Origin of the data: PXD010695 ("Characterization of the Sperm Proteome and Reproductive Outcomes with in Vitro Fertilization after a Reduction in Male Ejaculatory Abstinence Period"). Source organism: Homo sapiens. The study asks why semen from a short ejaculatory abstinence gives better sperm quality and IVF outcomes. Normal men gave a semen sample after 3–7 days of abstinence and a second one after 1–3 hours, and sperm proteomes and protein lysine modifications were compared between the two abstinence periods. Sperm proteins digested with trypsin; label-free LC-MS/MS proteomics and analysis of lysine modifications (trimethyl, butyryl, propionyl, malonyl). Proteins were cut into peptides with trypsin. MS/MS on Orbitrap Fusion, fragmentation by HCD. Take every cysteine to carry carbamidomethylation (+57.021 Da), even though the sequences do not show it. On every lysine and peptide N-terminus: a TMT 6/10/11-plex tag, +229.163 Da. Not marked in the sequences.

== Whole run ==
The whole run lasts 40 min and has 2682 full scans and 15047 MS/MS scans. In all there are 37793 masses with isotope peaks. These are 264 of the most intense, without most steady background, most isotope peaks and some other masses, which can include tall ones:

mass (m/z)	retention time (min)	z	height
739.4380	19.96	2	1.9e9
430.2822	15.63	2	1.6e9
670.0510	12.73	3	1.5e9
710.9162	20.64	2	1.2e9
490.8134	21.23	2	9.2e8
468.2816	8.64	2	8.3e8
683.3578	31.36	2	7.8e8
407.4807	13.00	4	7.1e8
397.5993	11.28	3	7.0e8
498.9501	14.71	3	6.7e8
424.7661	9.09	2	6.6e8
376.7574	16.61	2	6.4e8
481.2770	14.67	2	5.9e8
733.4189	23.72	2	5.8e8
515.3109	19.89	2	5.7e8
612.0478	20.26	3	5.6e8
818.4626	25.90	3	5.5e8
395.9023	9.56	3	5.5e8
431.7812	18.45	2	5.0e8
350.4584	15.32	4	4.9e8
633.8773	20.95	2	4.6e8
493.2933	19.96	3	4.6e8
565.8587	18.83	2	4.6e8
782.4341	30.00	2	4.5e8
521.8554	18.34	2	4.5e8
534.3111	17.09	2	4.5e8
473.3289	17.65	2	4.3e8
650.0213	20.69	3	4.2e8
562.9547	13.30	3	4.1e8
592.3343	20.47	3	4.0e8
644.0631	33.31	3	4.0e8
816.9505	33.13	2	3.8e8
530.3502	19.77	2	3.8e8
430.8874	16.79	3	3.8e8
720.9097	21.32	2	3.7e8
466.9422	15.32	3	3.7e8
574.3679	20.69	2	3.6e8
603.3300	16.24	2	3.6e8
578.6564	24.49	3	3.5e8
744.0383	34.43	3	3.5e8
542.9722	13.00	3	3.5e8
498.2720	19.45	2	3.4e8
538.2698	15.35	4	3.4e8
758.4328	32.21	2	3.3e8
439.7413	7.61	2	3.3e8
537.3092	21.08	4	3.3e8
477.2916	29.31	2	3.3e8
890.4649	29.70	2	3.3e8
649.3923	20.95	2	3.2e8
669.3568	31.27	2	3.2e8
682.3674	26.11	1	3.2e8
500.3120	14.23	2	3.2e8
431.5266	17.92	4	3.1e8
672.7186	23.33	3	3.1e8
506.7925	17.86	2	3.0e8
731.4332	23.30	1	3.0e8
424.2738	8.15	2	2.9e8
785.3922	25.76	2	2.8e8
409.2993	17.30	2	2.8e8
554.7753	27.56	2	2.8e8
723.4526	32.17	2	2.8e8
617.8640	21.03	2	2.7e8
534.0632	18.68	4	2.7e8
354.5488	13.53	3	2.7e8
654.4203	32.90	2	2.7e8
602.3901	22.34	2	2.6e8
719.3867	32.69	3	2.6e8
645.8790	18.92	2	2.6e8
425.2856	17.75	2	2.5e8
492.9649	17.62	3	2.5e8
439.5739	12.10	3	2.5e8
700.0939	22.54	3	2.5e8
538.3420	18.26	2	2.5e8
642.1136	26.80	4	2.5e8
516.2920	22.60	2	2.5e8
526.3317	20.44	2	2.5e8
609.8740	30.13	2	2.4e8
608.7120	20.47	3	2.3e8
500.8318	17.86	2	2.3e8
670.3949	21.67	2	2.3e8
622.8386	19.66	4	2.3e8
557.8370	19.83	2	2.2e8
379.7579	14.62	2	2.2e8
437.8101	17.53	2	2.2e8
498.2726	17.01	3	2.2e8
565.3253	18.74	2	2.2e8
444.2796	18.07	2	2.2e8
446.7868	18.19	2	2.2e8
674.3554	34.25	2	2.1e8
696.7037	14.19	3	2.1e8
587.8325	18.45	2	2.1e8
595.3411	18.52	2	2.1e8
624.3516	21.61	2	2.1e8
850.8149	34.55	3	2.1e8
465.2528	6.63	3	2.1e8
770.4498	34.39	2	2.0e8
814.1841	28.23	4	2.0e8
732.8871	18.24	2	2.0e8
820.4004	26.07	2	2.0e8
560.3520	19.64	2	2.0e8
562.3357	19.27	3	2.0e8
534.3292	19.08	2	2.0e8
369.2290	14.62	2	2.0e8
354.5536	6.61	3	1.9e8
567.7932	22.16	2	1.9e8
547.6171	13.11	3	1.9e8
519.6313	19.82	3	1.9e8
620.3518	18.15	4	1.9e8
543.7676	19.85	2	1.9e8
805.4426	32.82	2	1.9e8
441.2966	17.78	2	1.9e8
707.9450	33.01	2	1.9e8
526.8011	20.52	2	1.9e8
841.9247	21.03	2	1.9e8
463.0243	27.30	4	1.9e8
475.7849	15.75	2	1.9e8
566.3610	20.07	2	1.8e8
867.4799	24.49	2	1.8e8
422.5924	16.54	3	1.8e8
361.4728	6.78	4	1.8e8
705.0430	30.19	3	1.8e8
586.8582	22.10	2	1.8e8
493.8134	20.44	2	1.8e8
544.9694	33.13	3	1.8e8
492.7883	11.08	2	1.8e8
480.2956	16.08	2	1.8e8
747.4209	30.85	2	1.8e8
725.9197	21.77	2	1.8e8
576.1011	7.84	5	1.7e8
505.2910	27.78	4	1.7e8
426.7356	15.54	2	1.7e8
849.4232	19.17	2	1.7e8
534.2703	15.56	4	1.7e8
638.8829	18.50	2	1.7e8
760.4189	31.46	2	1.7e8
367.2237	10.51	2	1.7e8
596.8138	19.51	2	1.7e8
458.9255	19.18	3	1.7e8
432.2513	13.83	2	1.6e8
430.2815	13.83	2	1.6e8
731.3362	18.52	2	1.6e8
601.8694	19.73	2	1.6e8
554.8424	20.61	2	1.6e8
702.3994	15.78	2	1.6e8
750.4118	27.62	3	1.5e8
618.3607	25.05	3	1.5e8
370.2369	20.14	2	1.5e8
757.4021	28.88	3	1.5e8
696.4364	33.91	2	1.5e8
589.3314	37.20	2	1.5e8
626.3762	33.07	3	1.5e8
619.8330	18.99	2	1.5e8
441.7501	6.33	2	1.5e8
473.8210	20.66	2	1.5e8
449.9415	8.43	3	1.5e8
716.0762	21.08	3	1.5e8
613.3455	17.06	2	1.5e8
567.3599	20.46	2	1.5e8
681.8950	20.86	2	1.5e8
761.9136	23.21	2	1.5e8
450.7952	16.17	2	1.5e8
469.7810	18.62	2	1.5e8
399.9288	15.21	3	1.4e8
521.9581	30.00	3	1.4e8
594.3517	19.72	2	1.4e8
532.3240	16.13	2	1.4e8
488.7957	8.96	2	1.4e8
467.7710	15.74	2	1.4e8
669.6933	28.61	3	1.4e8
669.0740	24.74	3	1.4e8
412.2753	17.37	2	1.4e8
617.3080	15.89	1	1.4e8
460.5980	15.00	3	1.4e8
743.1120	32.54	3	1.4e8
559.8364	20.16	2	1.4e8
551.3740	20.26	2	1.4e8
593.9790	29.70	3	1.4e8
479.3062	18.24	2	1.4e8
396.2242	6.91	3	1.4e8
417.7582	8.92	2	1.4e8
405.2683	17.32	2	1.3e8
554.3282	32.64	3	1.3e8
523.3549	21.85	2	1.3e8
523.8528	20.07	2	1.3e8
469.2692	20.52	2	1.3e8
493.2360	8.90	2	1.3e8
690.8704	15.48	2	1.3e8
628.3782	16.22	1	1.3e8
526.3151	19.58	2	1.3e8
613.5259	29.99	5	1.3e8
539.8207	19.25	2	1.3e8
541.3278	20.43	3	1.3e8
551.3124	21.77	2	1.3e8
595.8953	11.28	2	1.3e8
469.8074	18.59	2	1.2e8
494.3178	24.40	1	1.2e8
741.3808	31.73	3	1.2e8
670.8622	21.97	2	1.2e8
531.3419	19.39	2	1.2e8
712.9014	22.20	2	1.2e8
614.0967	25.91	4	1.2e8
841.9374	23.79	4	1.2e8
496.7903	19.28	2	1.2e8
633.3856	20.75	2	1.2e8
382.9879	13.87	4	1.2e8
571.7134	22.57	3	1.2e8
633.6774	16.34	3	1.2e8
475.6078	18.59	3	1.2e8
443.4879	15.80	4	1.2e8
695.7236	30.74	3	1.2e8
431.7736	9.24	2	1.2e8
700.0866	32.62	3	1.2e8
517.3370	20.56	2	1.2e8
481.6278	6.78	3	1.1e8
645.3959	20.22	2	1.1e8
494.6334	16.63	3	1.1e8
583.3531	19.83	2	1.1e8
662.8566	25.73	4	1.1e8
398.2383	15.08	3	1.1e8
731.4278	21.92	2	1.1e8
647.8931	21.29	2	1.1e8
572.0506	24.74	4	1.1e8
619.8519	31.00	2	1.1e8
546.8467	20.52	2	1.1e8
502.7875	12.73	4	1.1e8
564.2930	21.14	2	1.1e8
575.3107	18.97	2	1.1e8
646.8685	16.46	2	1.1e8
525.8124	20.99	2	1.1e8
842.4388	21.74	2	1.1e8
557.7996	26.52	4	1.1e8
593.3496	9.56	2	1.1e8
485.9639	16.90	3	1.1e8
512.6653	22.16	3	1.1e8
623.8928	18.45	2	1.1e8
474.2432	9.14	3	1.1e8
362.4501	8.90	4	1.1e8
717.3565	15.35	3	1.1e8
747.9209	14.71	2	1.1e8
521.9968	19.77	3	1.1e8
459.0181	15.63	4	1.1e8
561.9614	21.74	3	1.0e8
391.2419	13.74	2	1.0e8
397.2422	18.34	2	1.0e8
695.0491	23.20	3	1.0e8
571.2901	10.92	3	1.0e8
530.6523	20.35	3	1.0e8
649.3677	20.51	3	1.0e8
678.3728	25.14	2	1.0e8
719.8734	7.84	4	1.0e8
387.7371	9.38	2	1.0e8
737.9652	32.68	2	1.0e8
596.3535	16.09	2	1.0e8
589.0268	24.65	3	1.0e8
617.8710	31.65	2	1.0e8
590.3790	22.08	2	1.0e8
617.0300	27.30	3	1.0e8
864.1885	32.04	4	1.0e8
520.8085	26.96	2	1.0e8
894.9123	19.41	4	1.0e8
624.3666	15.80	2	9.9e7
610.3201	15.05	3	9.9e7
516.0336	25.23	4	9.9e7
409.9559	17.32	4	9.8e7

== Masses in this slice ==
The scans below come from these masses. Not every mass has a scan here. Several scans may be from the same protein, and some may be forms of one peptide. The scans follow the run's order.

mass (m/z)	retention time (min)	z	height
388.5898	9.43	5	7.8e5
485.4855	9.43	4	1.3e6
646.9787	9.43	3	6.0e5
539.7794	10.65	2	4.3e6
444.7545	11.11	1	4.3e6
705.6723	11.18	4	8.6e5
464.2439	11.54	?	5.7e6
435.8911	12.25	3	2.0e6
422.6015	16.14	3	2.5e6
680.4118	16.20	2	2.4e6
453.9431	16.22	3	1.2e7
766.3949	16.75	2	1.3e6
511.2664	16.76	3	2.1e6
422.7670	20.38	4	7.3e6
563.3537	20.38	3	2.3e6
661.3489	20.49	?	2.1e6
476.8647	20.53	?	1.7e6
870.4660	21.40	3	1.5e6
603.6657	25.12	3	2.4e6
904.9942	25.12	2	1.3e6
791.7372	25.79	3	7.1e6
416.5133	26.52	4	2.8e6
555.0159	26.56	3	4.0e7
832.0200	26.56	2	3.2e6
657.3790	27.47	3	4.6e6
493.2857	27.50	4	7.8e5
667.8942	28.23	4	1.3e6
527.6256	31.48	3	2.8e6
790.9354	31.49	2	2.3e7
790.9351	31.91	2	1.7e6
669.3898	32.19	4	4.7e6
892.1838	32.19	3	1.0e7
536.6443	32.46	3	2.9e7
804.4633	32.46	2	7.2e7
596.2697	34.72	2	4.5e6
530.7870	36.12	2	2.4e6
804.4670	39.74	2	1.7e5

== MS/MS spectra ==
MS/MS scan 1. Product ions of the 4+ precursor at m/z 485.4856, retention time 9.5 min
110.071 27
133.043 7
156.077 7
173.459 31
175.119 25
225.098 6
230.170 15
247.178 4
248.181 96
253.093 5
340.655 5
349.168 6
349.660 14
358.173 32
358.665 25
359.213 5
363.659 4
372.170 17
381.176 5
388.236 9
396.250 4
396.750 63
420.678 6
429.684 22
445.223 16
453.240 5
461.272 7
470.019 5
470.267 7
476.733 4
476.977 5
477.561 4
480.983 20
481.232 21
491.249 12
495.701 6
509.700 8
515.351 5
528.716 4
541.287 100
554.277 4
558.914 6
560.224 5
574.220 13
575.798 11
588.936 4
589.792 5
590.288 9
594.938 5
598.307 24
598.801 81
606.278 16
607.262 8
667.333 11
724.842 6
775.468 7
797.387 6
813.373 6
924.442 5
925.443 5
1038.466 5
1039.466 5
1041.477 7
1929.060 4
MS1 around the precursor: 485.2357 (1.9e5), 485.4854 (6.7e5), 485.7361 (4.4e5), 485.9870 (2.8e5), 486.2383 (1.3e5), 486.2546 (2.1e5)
Rank 1: CTDHN[Deamidated]CEPYKR [very high]
Ions assigned: immonium H = 110.07; immonium C(cam) = 133.04; y1+ = 175.12; internal DH-CO = 225.10; intact tag = 230.17; internal DH = 253.09; b4++ = 372.17; y4-NH3++ = 388.24; y4++ = 396.75; b5-H2O++ = 420.68; b5++ = 429.68; y8+++ = 445.22; y5++ = 461.27; precursor-H2O++++ = 480.98; precursor-NH3++++ = 481.23; b2+ = 491.25; b6++ = 509.70; y2-NH3+ = 515.35; y6++ = 541.29; b7++ = 574.22; b10+++ = 588.94; y7-H2O++ = 589.79; y7-NH3++ = 590.29; y7++ = 598.80; b3+ = 606.28; y8++ = 667.33; y9++ = 724.84; y4-NH3+ = 775.47

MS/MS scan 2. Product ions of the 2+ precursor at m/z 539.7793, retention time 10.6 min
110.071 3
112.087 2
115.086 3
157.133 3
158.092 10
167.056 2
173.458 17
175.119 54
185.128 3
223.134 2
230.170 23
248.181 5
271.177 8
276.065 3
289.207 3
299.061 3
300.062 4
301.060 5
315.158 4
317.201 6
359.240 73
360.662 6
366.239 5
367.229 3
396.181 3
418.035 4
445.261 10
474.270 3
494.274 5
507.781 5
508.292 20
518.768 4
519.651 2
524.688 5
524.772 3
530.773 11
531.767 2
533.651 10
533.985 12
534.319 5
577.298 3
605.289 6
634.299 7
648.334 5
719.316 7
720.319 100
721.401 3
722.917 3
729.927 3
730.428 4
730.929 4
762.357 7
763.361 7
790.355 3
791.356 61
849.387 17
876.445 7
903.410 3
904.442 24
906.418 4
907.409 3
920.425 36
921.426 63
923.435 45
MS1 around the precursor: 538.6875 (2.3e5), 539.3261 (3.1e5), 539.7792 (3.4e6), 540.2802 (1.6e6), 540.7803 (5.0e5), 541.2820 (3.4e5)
Rank 1: SQCDAIR [very high]
Ions assigned: immonium R-NH3 = 112.09; internal AI-CO = 157.13; y1-NH3+ = 158.09; y1+ = 175.12; internal AI = 185.13; intact tag = 230.17; y2-NH3+ = 271.18; internal CD = 276.07; a1+ = 289.21; b1+ = 317.20; y3+ = 359.24; b2+ = 445.26; y4+ = 474.27; precursor-H2O++ = 530.77; a3+ = 577.30; b3+ = 605.29; y5+ = 634.30; b4+ = 720.32; y6+ = 762.36; a5+ = 763.36; b5+ = 791.36; a6+ = 876.45; b6+ = 904.44

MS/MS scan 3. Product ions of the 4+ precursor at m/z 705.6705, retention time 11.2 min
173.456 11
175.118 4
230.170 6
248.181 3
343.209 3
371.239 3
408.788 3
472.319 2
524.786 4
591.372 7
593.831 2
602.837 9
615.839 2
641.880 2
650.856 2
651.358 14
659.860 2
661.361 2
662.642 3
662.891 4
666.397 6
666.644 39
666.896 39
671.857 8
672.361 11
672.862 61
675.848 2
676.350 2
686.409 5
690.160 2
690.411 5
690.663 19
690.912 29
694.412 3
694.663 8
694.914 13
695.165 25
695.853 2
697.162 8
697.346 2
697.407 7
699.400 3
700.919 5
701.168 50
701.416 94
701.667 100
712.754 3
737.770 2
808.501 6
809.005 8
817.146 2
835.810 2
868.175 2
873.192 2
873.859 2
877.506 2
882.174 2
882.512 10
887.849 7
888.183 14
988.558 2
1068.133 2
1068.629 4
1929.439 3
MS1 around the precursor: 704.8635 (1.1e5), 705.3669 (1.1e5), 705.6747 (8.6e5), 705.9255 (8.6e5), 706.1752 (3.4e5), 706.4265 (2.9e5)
Rank 1: KGTVVAEKDRPHEGTRPVR [high]
Ions assigned: y1+ = 175.12; intact tag = 230.17; y6++ = 343.21; y3+ = 371.24; b5++ = 472.32; y9++ = 524.79; b10+++ = 591.37; y10-H2O++ = 593.83; y10++ = 602.84; precursor-H2O++++ = 701.17; precursor-NH3++++ = 701.42; precursor-NH3++++ 13C = 701.67; b9++ = 808.50; b9++ 13C = 809.01; b16+++ = 817.15; b18+++ = 882.51; y15++ = 988.56; b13++ = 1068.13; b13++ 13C = 1068.63

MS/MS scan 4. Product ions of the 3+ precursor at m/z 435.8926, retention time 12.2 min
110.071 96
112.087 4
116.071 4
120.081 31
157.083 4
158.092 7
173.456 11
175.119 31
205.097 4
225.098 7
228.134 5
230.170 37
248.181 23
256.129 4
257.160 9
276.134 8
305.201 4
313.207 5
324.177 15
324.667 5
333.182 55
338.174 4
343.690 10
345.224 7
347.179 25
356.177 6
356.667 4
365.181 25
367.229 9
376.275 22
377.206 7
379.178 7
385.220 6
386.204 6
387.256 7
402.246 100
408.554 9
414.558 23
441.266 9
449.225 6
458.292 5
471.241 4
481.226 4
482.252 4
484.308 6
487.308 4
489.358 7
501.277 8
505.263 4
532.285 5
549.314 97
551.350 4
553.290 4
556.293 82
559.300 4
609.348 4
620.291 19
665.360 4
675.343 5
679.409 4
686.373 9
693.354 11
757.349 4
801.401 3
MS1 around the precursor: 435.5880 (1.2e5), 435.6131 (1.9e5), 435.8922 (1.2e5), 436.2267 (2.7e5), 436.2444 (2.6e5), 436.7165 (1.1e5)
Rank 1: M[Oxidation]QN[Deamidated]HFGAVR [very high]
Ions assigned: immonium H = 110.07; immonium R-NH3 = 112.09; immonium F = 120.08; y1-NH3+ = 158.09; y1+ = 175.12; internal FG = 205.10; internal GAV = 228.13; intact tag = 230.17; y2-NH3+ = 257.16; internal FGA = 276.13; y6++ = 343.69; y3+ = 345.22; b1+ = 377.21; b4++ = 379.18; y4-NH3+ = 385.22; y4+ = 402.25; precursor-CH4SO+++ = 414.56; b2-CH4SO+ = 441.27; b6++ = 481.23; b2+ = 505.26; y5-NH3+ = 532.29; y5+ = 549.31; b3-CH4SO+ = 556.29; b3+ = 620.29; y6+ = 686.37; b4-CH4SO+ = 693.35; b4+ = 757.35; y7+ = 801.40

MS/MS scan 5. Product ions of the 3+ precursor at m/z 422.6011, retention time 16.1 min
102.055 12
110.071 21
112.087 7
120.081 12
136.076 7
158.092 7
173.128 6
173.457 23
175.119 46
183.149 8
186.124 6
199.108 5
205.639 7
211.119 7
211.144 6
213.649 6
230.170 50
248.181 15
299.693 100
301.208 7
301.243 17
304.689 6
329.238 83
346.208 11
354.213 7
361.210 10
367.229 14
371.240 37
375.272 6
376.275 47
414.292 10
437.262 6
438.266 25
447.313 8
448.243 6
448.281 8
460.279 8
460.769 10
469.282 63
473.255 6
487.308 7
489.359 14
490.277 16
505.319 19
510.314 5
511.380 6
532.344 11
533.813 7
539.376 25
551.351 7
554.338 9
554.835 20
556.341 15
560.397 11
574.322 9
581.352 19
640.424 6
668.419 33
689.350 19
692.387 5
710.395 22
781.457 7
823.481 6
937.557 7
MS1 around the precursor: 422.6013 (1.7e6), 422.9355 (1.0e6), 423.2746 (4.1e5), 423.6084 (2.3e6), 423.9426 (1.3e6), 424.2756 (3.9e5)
Rank 1: VPLEARPVR [very high]
Ions assigned: immonium E = 102.06; immonium R-NH3 = 112.09; y1-NH3+ = 158.09; y1+ = 175.12; internal PL-CO = 183.15; y3++ = 186.12; internal PL = 211.14; intact tag = 230.17; y5++ = 299.69; a1+ = 301.24; b1+ = 329.24; y3-NH3+ = 354.21; y3+ = 371.24; b6++ = 448.28; y8-H2O++ = 460.28; y8-NH3++ = 460.77; y8++ = 469.28; y4-NH3+ = 510.31; a3+ = 511.38; b3+ = 539.38; y5-NH3+ = 581.35; a4+ = 640.42; b4+ = 668.42; y6-NH3+ = 710.40; y7-NH3+ = 823.48; y8+ = 937.56

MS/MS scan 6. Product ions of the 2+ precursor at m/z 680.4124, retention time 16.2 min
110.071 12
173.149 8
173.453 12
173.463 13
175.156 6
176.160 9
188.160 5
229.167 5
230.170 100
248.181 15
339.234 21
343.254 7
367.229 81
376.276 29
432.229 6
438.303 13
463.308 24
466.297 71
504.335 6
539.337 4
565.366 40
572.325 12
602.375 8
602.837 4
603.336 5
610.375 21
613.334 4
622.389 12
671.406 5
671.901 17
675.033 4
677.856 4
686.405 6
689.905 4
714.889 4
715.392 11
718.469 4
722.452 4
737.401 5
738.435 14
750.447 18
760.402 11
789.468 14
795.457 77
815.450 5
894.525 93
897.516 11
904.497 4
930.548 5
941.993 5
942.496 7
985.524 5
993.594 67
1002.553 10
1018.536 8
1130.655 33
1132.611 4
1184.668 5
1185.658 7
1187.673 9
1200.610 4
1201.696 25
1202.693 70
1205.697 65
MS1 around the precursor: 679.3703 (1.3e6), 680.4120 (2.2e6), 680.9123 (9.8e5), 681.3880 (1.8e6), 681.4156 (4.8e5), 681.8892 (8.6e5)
Rank 1: HVVGQFSK [very high]
Ions assigned: immonium H = 110.07; intact tag = 230.17; a1+ = 339.23; b1+ = 367.23; y1+ = 376.28; a2+ = 438.30; y2+ = 463.31; b2+ = 466.30; b3+ = 565.37; y3+ = 610.38; b4+ = 622.39; precursor-H2O++ = 671.41; precursor-NH3++ = 671.90; a5+ = 722.45; y4+ = 738.44; b5+ = 750.45; y5+ = 795.46; y6+ = 894.53; b6+ = 897.52; y7+ = 993.59

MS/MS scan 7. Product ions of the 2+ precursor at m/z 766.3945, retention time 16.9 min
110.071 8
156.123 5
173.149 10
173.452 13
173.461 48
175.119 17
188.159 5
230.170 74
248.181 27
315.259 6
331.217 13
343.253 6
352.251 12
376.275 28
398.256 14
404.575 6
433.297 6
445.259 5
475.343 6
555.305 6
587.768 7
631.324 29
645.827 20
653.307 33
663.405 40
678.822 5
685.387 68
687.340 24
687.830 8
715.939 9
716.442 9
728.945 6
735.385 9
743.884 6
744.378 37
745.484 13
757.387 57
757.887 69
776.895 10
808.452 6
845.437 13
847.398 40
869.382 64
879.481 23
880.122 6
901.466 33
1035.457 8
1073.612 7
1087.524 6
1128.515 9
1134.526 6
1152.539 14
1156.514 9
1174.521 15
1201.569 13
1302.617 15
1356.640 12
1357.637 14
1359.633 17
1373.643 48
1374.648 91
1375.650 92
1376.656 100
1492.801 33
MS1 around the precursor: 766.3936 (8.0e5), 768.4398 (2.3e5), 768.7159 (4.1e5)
Rank 1: TNADTDGMVK + a sodium ion in place of a proton (+21.982 Da) (site open) [high]
Ions assigned: intact tag = 230.17; b1+ = 331.22; y1+ = 376.28; b2+ = 445.26; y2+ = 475.34; b4+ = 631.32; y4+ = 663.41; precursor-H2O++ = 757.39; precursor-H2O++ 13C = 757.89; b6+ = 869.38; y6+ = 901.47; y8+ = 1087.52; a9+ = 1128.52; b9+ = 1156.51; y9+ = 1201.57

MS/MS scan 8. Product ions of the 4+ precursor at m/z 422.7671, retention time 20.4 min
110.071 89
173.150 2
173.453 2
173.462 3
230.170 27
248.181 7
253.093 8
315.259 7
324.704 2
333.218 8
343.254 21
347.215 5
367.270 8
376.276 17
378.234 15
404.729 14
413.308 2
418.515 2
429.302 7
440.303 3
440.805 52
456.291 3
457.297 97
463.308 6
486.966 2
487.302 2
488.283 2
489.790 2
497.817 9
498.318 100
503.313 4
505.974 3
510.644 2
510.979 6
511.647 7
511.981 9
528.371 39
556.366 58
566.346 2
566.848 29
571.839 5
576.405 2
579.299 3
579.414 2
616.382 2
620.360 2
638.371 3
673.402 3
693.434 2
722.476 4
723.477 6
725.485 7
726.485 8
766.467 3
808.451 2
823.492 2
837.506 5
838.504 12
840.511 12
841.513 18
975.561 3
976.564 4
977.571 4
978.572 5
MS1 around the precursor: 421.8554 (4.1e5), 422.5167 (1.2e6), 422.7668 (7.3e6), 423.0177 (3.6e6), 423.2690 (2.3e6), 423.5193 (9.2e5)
Rank 1: INVHDFKK [very high]
Ions assigned: immonium H = 110.07; intact tag = 230.17; internal HD = 253.09; a1+ = 315.26; b1+ = 343.25; b4++ = 347.22; y2++ = 367.27; y1+ = 376.28; y5+++ = 378.23; b5++ = 404.73; precursor-NH3++++ = 418.52; a2+ = 429.30; y3++ = 440.81; b2+ = 457.30; y4++ = 498.32; a3+ = 528.37; b3+ = 556.37; y5++ = 566.85; y6++ = 616.38; internal DFK = 620.36; y7++ = 673.40; b5+ = 808.45

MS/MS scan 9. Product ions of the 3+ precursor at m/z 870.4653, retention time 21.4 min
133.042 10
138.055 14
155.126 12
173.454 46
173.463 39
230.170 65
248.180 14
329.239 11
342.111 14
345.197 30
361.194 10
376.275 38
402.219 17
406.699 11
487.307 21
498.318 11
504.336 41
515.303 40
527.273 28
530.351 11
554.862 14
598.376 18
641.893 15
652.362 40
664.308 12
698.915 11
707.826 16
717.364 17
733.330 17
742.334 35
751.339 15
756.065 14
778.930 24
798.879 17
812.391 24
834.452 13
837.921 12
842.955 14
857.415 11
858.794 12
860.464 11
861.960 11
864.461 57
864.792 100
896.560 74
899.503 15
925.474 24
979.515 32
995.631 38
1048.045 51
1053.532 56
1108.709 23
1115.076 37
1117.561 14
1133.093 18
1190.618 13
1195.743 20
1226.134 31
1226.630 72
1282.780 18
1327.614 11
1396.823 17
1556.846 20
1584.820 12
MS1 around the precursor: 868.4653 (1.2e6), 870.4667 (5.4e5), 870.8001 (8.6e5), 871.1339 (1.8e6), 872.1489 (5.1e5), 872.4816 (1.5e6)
Rank 1: no peptide assigned

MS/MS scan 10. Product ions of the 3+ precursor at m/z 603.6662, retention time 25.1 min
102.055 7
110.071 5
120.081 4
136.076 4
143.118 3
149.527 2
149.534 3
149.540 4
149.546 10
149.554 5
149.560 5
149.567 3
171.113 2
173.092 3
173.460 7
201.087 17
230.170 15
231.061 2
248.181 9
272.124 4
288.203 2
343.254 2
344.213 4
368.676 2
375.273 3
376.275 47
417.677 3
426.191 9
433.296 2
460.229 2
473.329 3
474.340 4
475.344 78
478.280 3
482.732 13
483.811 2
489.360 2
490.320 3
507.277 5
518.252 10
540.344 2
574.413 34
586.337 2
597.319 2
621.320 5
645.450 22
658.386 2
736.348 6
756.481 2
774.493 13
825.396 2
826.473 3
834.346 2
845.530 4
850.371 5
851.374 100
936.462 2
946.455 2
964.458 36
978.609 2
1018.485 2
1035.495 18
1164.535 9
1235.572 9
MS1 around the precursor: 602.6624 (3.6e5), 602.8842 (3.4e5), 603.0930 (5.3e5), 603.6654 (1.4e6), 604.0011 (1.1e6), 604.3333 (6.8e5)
Rank 1: NYNDDLAEAVVK [very high]
Ions assigned: immonium E = 102.06; immonium Y = 136.08; internal AV-CO = 143.12; internal AV = 171.11; internal AE-CO = 173.09; internal AE = 201.09; intact tag = 230.17; internal DD = 231.06; internal AEA = 272.12; b1+ = 344.21; y1+ = 376.28; y2+ = 475.34; b2+ = 507.28; y3+ = 574.41; b3+ = 621.32; y4+ = 645.45; b4+ = 736.35; y5-H2O+ = 756.48; y5+ = 774.49; b5-NH3+ = 834.35; y6+ = 845.53; b5+ = 851.37; a6+ = 936.46; b6-H2O+ = 946.46; b6+ = 964.46; b7+ = 1035.50; b8+ = 1164.54; b9+ = 1235.57

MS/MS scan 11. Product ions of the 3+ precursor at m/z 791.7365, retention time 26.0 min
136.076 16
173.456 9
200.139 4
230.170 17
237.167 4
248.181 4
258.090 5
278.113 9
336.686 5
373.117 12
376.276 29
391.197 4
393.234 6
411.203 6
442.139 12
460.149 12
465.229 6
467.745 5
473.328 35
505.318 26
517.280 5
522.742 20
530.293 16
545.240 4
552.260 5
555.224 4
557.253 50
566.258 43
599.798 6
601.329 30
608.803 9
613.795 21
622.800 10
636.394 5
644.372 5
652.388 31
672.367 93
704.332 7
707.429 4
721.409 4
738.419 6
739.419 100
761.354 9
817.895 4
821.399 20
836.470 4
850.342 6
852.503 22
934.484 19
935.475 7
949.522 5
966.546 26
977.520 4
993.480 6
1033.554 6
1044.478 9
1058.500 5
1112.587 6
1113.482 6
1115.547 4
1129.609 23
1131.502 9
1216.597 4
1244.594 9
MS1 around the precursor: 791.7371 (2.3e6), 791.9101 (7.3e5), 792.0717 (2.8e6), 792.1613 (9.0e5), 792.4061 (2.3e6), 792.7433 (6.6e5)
Rank 1: YHAAPCN[Deamidated]SIYNISFEK [very high]
Ions assigned: immonium Y = 136.08; intact tag = 230.17; internal PC = 258.09; internal YN = 278.11; b4++ = 336.69; internal PCN[Deamidated] = 373.12; y1+ = 376.28; internal IYN = 391.20; b1+ = 393.23; internal PCN[Deamidated]S = 460.15; b6++ = 465.23; y2+ = 505.32; b7++ = 522.74; b2+ = 530.29; b8-H2O++ = 557.25; b8++ = 566.26; b3+ = 601.33; b9-H2O++ = 613.80; b9++ = 622.80; a4+ = 644.37; y3+ = 652.39; b4+ = 672.37; b10++ = 704.33; y4-H2O+ = 721.41; y4+ = 739.42; b11++ = 761.35; b12++ = 817.90; y5+ = 852.50; y6-NH3+ = 949.52; y6+ = 966.55; b7+ = 1044.48; y7-NH3+ = 1112.59; y7+ = 1129.61; b8+ = 1131.50; a9+ = 1216.60; b9+ = 1244.59

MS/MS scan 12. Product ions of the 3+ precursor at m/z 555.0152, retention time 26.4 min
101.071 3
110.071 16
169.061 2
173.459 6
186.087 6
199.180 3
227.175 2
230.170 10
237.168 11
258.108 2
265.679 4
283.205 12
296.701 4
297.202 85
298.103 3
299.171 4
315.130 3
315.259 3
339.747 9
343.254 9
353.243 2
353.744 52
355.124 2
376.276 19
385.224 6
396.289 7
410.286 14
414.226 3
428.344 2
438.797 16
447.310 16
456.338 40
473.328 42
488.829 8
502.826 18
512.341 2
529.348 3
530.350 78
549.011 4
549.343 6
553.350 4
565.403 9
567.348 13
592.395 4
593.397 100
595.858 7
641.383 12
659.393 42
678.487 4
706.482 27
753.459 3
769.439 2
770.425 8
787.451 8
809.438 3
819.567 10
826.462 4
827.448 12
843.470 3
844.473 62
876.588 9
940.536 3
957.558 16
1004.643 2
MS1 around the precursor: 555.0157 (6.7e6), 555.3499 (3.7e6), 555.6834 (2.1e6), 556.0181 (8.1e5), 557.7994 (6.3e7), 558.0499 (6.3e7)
Rank 1: ILHLLGQEGPK [very high]
Ions assigned: immonium Q = 101.07; immonium H = 110.07; internal GQ = 186.09; internal LL-CO = 199.18; internal LL = 227.18; intact tag = 230.17; y2++ = 237.17; internal QE = 258.11; y3++ = 265.68; b3++ = 297.20; internal LGQ = 299.17; internal GQE = 315.13; a1+ = 315.26; b1+ = 343.25; b4++ = 353.74; y1+ = 376.28; y5-H2O++ = 385.22; b5++ = 410.29; y6-NH3++ = 414.23; a2+ = 428.34; b6++ = 438.80; b2+ = 456.34; y2+ = 473.33; b7++ = 502.83; y3-H2O+ = 512.34; y3+ = 530.35; precursor-H2O+++ = 549.01; precursor-NH3+++ = 549.34; a3+ = 565.40; b8++ = 567.35; b3+ = 593.40; b9++ = 595.86; y4-H2O+ = 641.38; y4+ = 659.39; a4+ = 678.49; b4+ = 706.48; y5-H2O+ = 769.44; y5-NH3+ = 770.43; y5+ = 787.45; b5+ = 819.57; y6-H2O+ = 826.46; y6-NH3+ = 827.45; y6+ = 844.47; b6+ = 876.59; y7-NH3+ = 940.54; y7+ = 957.56; b7+ = 1004.64

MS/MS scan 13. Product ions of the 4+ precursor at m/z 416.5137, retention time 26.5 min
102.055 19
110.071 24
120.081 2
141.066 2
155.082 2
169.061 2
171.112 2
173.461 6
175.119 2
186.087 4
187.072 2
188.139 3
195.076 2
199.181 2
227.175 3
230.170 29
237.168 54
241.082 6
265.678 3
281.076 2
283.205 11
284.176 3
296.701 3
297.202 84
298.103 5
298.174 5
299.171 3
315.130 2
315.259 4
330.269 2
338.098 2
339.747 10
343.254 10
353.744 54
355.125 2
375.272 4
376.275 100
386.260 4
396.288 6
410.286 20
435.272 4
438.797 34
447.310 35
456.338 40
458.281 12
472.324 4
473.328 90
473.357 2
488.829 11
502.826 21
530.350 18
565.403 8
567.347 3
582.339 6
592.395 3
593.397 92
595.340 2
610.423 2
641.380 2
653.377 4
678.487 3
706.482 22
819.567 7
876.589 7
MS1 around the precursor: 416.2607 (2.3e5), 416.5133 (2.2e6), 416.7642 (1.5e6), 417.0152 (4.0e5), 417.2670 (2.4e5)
The same neutral mass as scan 12, in a different charge state and at about the same time. Recurring here: scan 12's b6++, b7++, b8++, y1+, y2+, y2++, y3+ and y3++.
Rank 1: ILHLLGQEGPK [very high]
Ions assigned: immonium E = 102.06; immonium H = 110.07; internal GP = 155.08; internal EG-H2O = 169.06; internal LG = 171.11; internal GQ = 186.09; internal EG = 187.07; internal LL-CO = 199.18; internal LL = 227.18; intact tag = 230.17; y2++ = 237.17; y3++ = 265.68; b3++ = 297.20; internal LGQ = 299.17; internal GQE = 315.13; a1+ = 315.26; b1+ = 343.25; b4++ = 353.74; y1+ = 376.28; b5++ = 410.29; b6++ = 438.80; b2+ = 456.34; y2+ = 473.33; b7++ = 502.83; y3+ = 530.35; a3+ = 565.40; b8++ = 567.35; b3+ = 593.40; y4-H2O+ = 641.38; a4+ = 678.49; b4+ = 706.48; b5+ = 819.57; b6+ = 876.59
Likely interfering peptide: LDHAFLFR, charge 3, m/z 416.58; its peaks: y1+ = 175.12; y3+ = 435.27; b2+ = 458.28; y4+ = 582.34; b3+ = 595.34; y5+ = 653.38

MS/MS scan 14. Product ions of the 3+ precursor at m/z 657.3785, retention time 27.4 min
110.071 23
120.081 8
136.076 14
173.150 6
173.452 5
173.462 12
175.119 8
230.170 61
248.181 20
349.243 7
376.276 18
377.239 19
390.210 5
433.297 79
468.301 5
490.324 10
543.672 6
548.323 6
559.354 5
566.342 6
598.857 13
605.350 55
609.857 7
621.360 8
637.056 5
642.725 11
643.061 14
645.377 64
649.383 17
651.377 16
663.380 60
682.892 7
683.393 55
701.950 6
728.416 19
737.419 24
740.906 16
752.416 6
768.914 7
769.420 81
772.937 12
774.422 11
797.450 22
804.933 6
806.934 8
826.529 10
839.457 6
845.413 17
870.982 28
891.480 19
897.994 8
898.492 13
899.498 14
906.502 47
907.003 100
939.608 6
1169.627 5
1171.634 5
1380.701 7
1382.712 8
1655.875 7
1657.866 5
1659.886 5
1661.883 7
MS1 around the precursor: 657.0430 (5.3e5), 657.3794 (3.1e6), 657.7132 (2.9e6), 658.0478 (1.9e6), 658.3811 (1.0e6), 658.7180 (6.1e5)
Rank 1: FLDFSKEPN[Deamidated]GK [very high]
Ions assigned: immonium F = 120.08; intact tag = 230.17; a1+ = 349.24; y1+ = 376.28; b1+ = 377.24; y2+ = 433.30; b2+ = 490.32; y3+ = 548.32; y6++ = 566.34; b6++ = 598.86; b3+ = 605.35; y7++ = 609.86; y4+ = 645.38; precursor-H2O+++ = 651.38; b7++ = 663.38; y8++ = 683.39; y9++ = 740.91; b4+ = 752.42; b9++ = 769.42; y5+ = 774.42; y10++ = 797.45; b5+ = 839.46

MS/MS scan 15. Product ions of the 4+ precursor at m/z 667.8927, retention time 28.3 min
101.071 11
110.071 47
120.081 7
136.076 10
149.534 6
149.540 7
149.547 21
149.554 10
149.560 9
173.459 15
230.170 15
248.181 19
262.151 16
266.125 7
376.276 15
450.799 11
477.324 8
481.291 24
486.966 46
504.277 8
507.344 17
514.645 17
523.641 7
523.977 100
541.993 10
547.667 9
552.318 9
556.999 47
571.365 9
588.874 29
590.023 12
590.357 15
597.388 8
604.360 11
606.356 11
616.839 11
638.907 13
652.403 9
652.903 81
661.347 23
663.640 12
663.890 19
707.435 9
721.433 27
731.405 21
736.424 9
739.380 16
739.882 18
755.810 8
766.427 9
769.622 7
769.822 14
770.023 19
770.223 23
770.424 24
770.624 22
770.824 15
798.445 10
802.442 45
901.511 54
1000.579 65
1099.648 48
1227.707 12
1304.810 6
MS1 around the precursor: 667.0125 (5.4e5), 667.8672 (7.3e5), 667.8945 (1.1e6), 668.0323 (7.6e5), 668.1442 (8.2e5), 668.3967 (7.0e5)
Rank 1: KALEIYQHQVVVANILESR [very high]
Ions assigned: immonium Q = 101.07; immonium H = 110.07; immonium Y = 136.08; intact tag = 230.17; y2+ = 262.15; internal QH = 266.13; b4++ = 450.80; b8+++ = 481.29; y4+ = 504.28; b5++ = 507.34; b9+++ = 523.98; b10+++ = 557.00; b6++ = 588.87; b11+++ = 590.02; b11+++ 13C = 590.36; b7++ = 652.90; precursor-NH3++++ = 663.64; precursor-NH3++++ 13C = 663.89; b8++ = 721.43; y6+ = 731.41; y7+ = 802.44; y8+ = 901.51; y9+ = 1000.58; y10+ = 1099.65; y11+ = 1227.71; b7+ = 1304.81

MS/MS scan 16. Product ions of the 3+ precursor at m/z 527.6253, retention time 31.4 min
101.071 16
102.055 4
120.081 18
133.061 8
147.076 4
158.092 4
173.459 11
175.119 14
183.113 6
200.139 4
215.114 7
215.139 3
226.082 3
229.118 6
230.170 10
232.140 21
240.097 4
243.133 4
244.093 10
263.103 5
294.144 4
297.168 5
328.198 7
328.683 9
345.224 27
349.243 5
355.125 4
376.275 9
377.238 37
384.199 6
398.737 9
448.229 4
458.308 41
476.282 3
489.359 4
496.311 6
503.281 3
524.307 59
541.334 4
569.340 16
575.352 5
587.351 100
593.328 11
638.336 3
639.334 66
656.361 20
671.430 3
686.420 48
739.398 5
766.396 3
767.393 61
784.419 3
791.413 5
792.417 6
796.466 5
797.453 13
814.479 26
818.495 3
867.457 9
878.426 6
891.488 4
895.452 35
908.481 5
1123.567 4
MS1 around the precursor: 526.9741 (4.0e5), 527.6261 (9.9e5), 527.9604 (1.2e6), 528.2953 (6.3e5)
Rank 1: FFN[Deamidated]QQVEILGR [very high]
Ions assigned: immonium Q = 101.07; immonium E = 102.06; immonium F = 120.08; y1-NH3+ = 158.09; y1+ = 175.12; y2-NH3+ = 215.11; internal EI-CO = 215.14; internal VE = 229.12; intact tag = 230.17; y2+ = 232.14; internal EI = 243.13; internal N[Deamidated]Q = 244.09; internal FN[Deamidated] = 263.10; y3-NH3+ = 328.20; y3+ = 345.22; a1+ = 349.24; b1+ = 377.24; y7-H2O++ = 398.74; y4+ = 458.31; a2+ = 496.31; b2+ = 524.31; y5-H2O+ = 569.34; y5+ = 587.35; b3+ = 639.33; y6+ = 686.42; a4+ = 739.40; b4+ = 767.39; y7-H2O+ = 796.47; y7-NH3+ = 797.45; y7+ = 814.48; a5+ = 867.46; b5-NH3+ = 878.43; b5+ = 895.45; b7+ = 1123.57

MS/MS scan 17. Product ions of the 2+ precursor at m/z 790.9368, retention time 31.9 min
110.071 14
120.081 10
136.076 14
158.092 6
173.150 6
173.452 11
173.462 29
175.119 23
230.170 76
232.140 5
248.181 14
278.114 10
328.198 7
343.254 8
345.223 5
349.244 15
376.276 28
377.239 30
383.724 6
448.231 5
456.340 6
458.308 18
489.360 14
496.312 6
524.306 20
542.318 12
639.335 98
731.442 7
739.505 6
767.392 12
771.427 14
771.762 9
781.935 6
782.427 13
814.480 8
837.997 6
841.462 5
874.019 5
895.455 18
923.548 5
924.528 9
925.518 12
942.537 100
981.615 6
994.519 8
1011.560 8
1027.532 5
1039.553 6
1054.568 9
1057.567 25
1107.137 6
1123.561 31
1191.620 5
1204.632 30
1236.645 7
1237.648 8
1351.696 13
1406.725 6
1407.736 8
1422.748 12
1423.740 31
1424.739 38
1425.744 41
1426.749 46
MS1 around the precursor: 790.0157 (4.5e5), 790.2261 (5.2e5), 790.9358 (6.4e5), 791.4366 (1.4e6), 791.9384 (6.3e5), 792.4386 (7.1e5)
Same neutral mass as scan 16, in a different charge state and at about the same time. The peaks in common include scan 16's b4+, b5+, b7+, y1+, y2+, y3+, y4+ and y7+.
Rank 1: FFN[Deamidated]QQVEILGR [very high]
Ions assigned: immonium F = 120.08; y1-NH3+ = 158.09; y1+ = 175.12; intact tag = 230.17; y2+ = 232.14; y3-NH3+ = 328.20; y3+ = 345.22; a1+ = 349.24; b1+ = 377.24; y4+ = 458.31; a2+ = 496.31; b2+ = 524.31; b3+ = 639.34; b4+ = 767.39; precursor-H2O++ = 781.94; precursor-NH3++ = 782.43; y7+ = 814.48; b5+ = 895.46; y8-H2O+ = 924.53; y8-NH3+ = 925.52; y8+ = 942.54; b6+ = 994.52; y9-H2O+ = 1039.55; y9+ = 1057.57; b7+ = 1123.56; y10+ = 1204.63; b8+ = 1236.65; b8+ 13C = 1237.65

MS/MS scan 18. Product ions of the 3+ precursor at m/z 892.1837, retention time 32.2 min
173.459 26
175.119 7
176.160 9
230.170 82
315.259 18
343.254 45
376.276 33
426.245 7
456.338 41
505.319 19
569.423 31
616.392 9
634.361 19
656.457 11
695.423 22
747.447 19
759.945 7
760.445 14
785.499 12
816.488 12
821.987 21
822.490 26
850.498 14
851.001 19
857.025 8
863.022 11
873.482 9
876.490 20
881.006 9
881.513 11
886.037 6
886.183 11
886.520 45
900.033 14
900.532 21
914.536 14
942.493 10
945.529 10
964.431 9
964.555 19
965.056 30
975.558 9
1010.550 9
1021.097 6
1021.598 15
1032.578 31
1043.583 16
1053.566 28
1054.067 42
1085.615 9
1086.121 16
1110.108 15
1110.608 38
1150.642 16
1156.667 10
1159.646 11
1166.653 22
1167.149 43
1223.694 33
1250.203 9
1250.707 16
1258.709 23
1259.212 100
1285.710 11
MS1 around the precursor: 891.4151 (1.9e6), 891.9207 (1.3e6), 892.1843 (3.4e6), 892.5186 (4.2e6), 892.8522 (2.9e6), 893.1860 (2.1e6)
Rank 1: LLLSEEEIEKGVEIEEK [very high]
Ions assigned: intact tag = 230.17; a1+ = 315.26; b1+ = 343.25; y1+ = 376.28; b2+ = 456.34; y2+ = 505.32; b3+ = 569.42; y3+ = 634.36; b4+ = 656.46; y8++ = 695.42; y4+ = 747.45; y9++ = 759.95; b5+ = 785.50; y10++ = 816.49; b10++ = 821.99; b10++ 13C = 822.49; b11++ = 850.50; b11++ 13C = 851.00; y5+ = 876.49; y11++ = 881.01; y11++ 13C = 881.51; precursor-H2O+++ = 886.18; b12++ = 900.03; b12++ 13C = 900.53; b6+ = 914.54; y12++ = 945.53; b13++ = 964.56; b13++ 13C = 965.06; y6+ = 975.56; b14++ = 1021.10; b14++ 13C = 1021.60; y7+ = 1032.58; b7+ = 1043.58; y14++ = 1053.57; y14++ 13C = 1054.07; b15++ = 1085.62; b15++ 13C = 1086.12; y15++ = 1110.11; y15++ 13C = 1110.61; b8+ = 1156.67; y16++ = 1166.65; y16++ 13C = 1167.15; b9+ = 1285.71

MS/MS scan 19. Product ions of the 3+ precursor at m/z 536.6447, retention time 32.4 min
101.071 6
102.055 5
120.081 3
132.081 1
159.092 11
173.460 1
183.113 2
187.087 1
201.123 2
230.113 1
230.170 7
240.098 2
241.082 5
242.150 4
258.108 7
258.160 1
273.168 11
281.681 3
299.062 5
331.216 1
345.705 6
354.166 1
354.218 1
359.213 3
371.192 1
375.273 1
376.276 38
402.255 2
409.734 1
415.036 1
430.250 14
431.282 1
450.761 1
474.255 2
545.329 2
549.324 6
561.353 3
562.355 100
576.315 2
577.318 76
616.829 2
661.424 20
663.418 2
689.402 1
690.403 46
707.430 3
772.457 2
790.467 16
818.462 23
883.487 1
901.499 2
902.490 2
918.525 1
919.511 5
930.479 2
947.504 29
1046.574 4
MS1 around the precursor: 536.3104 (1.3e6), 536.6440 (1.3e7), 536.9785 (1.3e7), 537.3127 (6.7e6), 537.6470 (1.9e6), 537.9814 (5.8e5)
Rank 1: EAFLQEVWK [very high]
Ions assigned: immonium Q = 101.07; immonium E = 102.06; immonium F = 120.08; immonium W = 159.09; internal QE-CO = 230.11; intact tag = 230.17; internal QE-H2O = 240.10; internal LQ = 242.15; internal QE = 258.11; y2-NH3++ = 273.17; y2++ = 281.68; y3++ = 331.22; b1+ = 359.21; internal LQE = 371.19; y1+ = 376.28; a2+ = 402.26; b2+ = 430.25; y5-H2O++ = 450.76; y2-NH3+ = 545.33; a3+ = 549.32; y2+ = 562.36; b3+ = 577.32; y3+ = 661.42; b4+ = 690.40; y4-H2O+ = 772.46; y4+ = 790.47; b5+ = 818.46; y5-NH3+ = 901.50; y5+ = 918.53; a6+ = 919.51; b6-NH3+ = 930.48; b6+ = 947.50; b7+ = 1046.57

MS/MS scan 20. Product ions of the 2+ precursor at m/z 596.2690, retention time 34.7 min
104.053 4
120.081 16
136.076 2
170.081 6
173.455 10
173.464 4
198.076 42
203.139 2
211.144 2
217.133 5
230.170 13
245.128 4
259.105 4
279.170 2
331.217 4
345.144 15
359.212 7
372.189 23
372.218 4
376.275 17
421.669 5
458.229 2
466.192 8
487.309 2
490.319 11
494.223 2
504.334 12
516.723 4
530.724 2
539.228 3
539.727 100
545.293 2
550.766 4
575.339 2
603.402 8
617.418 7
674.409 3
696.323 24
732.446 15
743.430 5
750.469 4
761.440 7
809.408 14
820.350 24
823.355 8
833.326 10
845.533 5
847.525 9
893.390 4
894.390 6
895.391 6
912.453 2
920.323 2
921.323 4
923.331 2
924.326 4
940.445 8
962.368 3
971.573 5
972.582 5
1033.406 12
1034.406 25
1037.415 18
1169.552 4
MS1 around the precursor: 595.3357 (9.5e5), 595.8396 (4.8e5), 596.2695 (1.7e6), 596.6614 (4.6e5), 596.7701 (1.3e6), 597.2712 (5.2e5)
Rank 1: unassigned

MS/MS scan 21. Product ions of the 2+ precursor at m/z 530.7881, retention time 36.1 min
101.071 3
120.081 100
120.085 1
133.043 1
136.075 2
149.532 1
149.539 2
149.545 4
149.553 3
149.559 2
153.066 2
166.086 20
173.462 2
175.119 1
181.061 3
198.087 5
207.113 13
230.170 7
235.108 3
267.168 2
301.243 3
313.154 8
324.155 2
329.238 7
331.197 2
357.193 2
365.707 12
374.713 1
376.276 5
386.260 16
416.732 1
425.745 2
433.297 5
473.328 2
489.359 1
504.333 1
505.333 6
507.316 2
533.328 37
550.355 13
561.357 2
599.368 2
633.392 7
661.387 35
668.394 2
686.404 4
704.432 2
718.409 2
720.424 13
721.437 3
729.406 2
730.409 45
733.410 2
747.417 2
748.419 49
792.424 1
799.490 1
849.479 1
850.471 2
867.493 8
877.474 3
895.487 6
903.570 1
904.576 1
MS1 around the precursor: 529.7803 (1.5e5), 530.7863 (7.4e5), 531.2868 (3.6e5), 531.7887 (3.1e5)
Rank 1: unknown

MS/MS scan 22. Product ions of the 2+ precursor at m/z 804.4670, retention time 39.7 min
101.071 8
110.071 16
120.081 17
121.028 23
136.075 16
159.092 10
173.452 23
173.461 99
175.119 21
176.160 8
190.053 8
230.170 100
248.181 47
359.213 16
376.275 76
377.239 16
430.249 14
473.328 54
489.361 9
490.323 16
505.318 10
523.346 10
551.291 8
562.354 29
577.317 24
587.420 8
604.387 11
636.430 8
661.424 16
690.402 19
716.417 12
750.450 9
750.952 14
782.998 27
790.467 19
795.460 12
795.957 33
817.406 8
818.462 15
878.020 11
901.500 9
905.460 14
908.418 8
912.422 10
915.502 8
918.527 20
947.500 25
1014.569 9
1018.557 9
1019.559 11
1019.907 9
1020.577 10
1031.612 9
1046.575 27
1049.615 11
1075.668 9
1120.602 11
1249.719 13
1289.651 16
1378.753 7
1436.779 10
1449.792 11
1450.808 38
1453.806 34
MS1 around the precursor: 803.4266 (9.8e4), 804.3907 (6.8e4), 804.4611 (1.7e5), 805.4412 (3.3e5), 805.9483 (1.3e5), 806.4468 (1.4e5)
The same neutral mass as scan 19, at another charge, but 7 min later. The peaks in common include scan 19's b5+, b6+, b7+, y1+, y2+, y3+, y4+ and y5+.
Rank 1: EAFLQEVWK [very high]
Ions assigned: immonium Q = 101.07; immonium F = 120.08; immonium W = 159.09; intact tag = 230.17; b1+ = 359.21; y1+ = 376.28; b2+ = 430.25; y2+ = 562.35; b3+ = 577.32; y3+ = 661.42; b4+ = 690.40; y4+ = 790.47; precursor-H2O++ = 795.46; precursor-NH3++ = 795.96; b5+ = 818.46; y5-NH3+ = 901.50; y5+ = 918.53; b6+ = 947.50; y6+ = 1031.61; b7+ = 1046.58; y8+ = 1249.72

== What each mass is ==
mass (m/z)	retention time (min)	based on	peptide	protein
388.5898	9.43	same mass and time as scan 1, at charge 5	CTDHN[Deamidated]CEPYKR	ZPBP
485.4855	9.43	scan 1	CTDHN[Deamidated]CEPYKR	ZPBP
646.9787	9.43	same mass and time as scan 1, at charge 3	CTDHN[Deamidated]CEPYKR	ZPBP
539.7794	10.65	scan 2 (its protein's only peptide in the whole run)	SQCDAIR	WDR11 (rests on one peptide)
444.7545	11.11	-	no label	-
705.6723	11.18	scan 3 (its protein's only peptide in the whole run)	KGTVVAEKDRPHEGTRPVR	CORO1A (rests on one peptide)
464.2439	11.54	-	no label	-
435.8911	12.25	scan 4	M[Oxidation]QN[Deamidated]HFGAVR	NUP54
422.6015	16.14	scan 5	VPLEARPVR	PPCS
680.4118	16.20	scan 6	HVVGQFSK	SPAG6
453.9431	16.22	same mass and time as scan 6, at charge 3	HVVGQFSK	SPAG6
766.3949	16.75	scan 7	TNADTDGMVK with a sodium ion in place of a proton (+21.982 Da) (unlocalised)	DLD
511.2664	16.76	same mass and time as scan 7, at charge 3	TNADTDGMVK and a sodium ion in place of a proton (+21.982 Da), position not fixed by the fragments	DLD
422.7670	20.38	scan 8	INVHDFKK	EFCAB6
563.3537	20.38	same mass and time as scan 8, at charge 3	INVHDFKK	EFCAB6
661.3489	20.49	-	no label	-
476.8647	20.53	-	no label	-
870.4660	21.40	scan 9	no label	-
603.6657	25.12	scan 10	NYNDDLAEAVVK	SPAG6
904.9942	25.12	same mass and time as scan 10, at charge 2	NYNDDLAEAVVK	SPAG6
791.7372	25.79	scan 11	YHAAPCN[Deamidated]SIYNISFEK	ZPBP
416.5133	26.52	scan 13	ILHLLGQEGPK	COPG1
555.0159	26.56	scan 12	ILHLLGQEGPK	COPG1
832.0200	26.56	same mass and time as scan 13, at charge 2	ILHLLGQEGPK	COPG1
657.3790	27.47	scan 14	FLDFSKEPN[Deamidated]GK	EFCAB6
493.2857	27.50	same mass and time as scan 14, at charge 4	FLDFSKEPN[Deamidated]GK	EFCAB6
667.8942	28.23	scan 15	KALEIYQHQVVVANILESR	PPCS
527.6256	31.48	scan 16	FFN[Deamidated]QQVEILGR	ZPBP
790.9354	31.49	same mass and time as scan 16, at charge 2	FFN[Deamidated]QQVEILGR	ZPBP
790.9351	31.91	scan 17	FFN[Deamidated]QQVEILGR	ZPBP
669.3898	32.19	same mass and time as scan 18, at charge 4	LLLSEEEIEKGVEIEEK	PPCS
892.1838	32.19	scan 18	LLLSEEEIEKGVEIEEK	PPCS
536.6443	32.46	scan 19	EAFLQEVWK	VARS1
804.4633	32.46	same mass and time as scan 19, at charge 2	EAFLQEVWK	VARS1
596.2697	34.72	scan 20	no label	-
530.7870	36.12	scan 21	no label	-
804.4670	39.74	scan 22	EAFLQEVWK	VARS1

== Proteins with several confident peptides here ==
- Scans 1, 11, 16 and 17: 3 peptides of Zona pellucida-binding protein 1 (ZPBP, Q9BS86). These scans cover residues 177-192, 248-258 and 269-279 of its 351 residues.
- Scans 5, 15 and 18: 3 peptides of Phosphopantothenate--cysteine ligase (PPCS, Q9HAB8). These scans cover residues 47-55, 245-263 and 278-294 of its 311 residues.
- Scans 6 and 10: 2 peptides of Sperm-associated antigen 6 (SPAG6, O75602). These scans cover residues 70-81 and 431-438 of its 509 residues.
- Scans 8 and 14: 2 peptides of EF-hand calcium-binding domain-containing protein 6 (EFCAB6, Q5THR3). These scans cover residues 643-661 of its 1501 residues.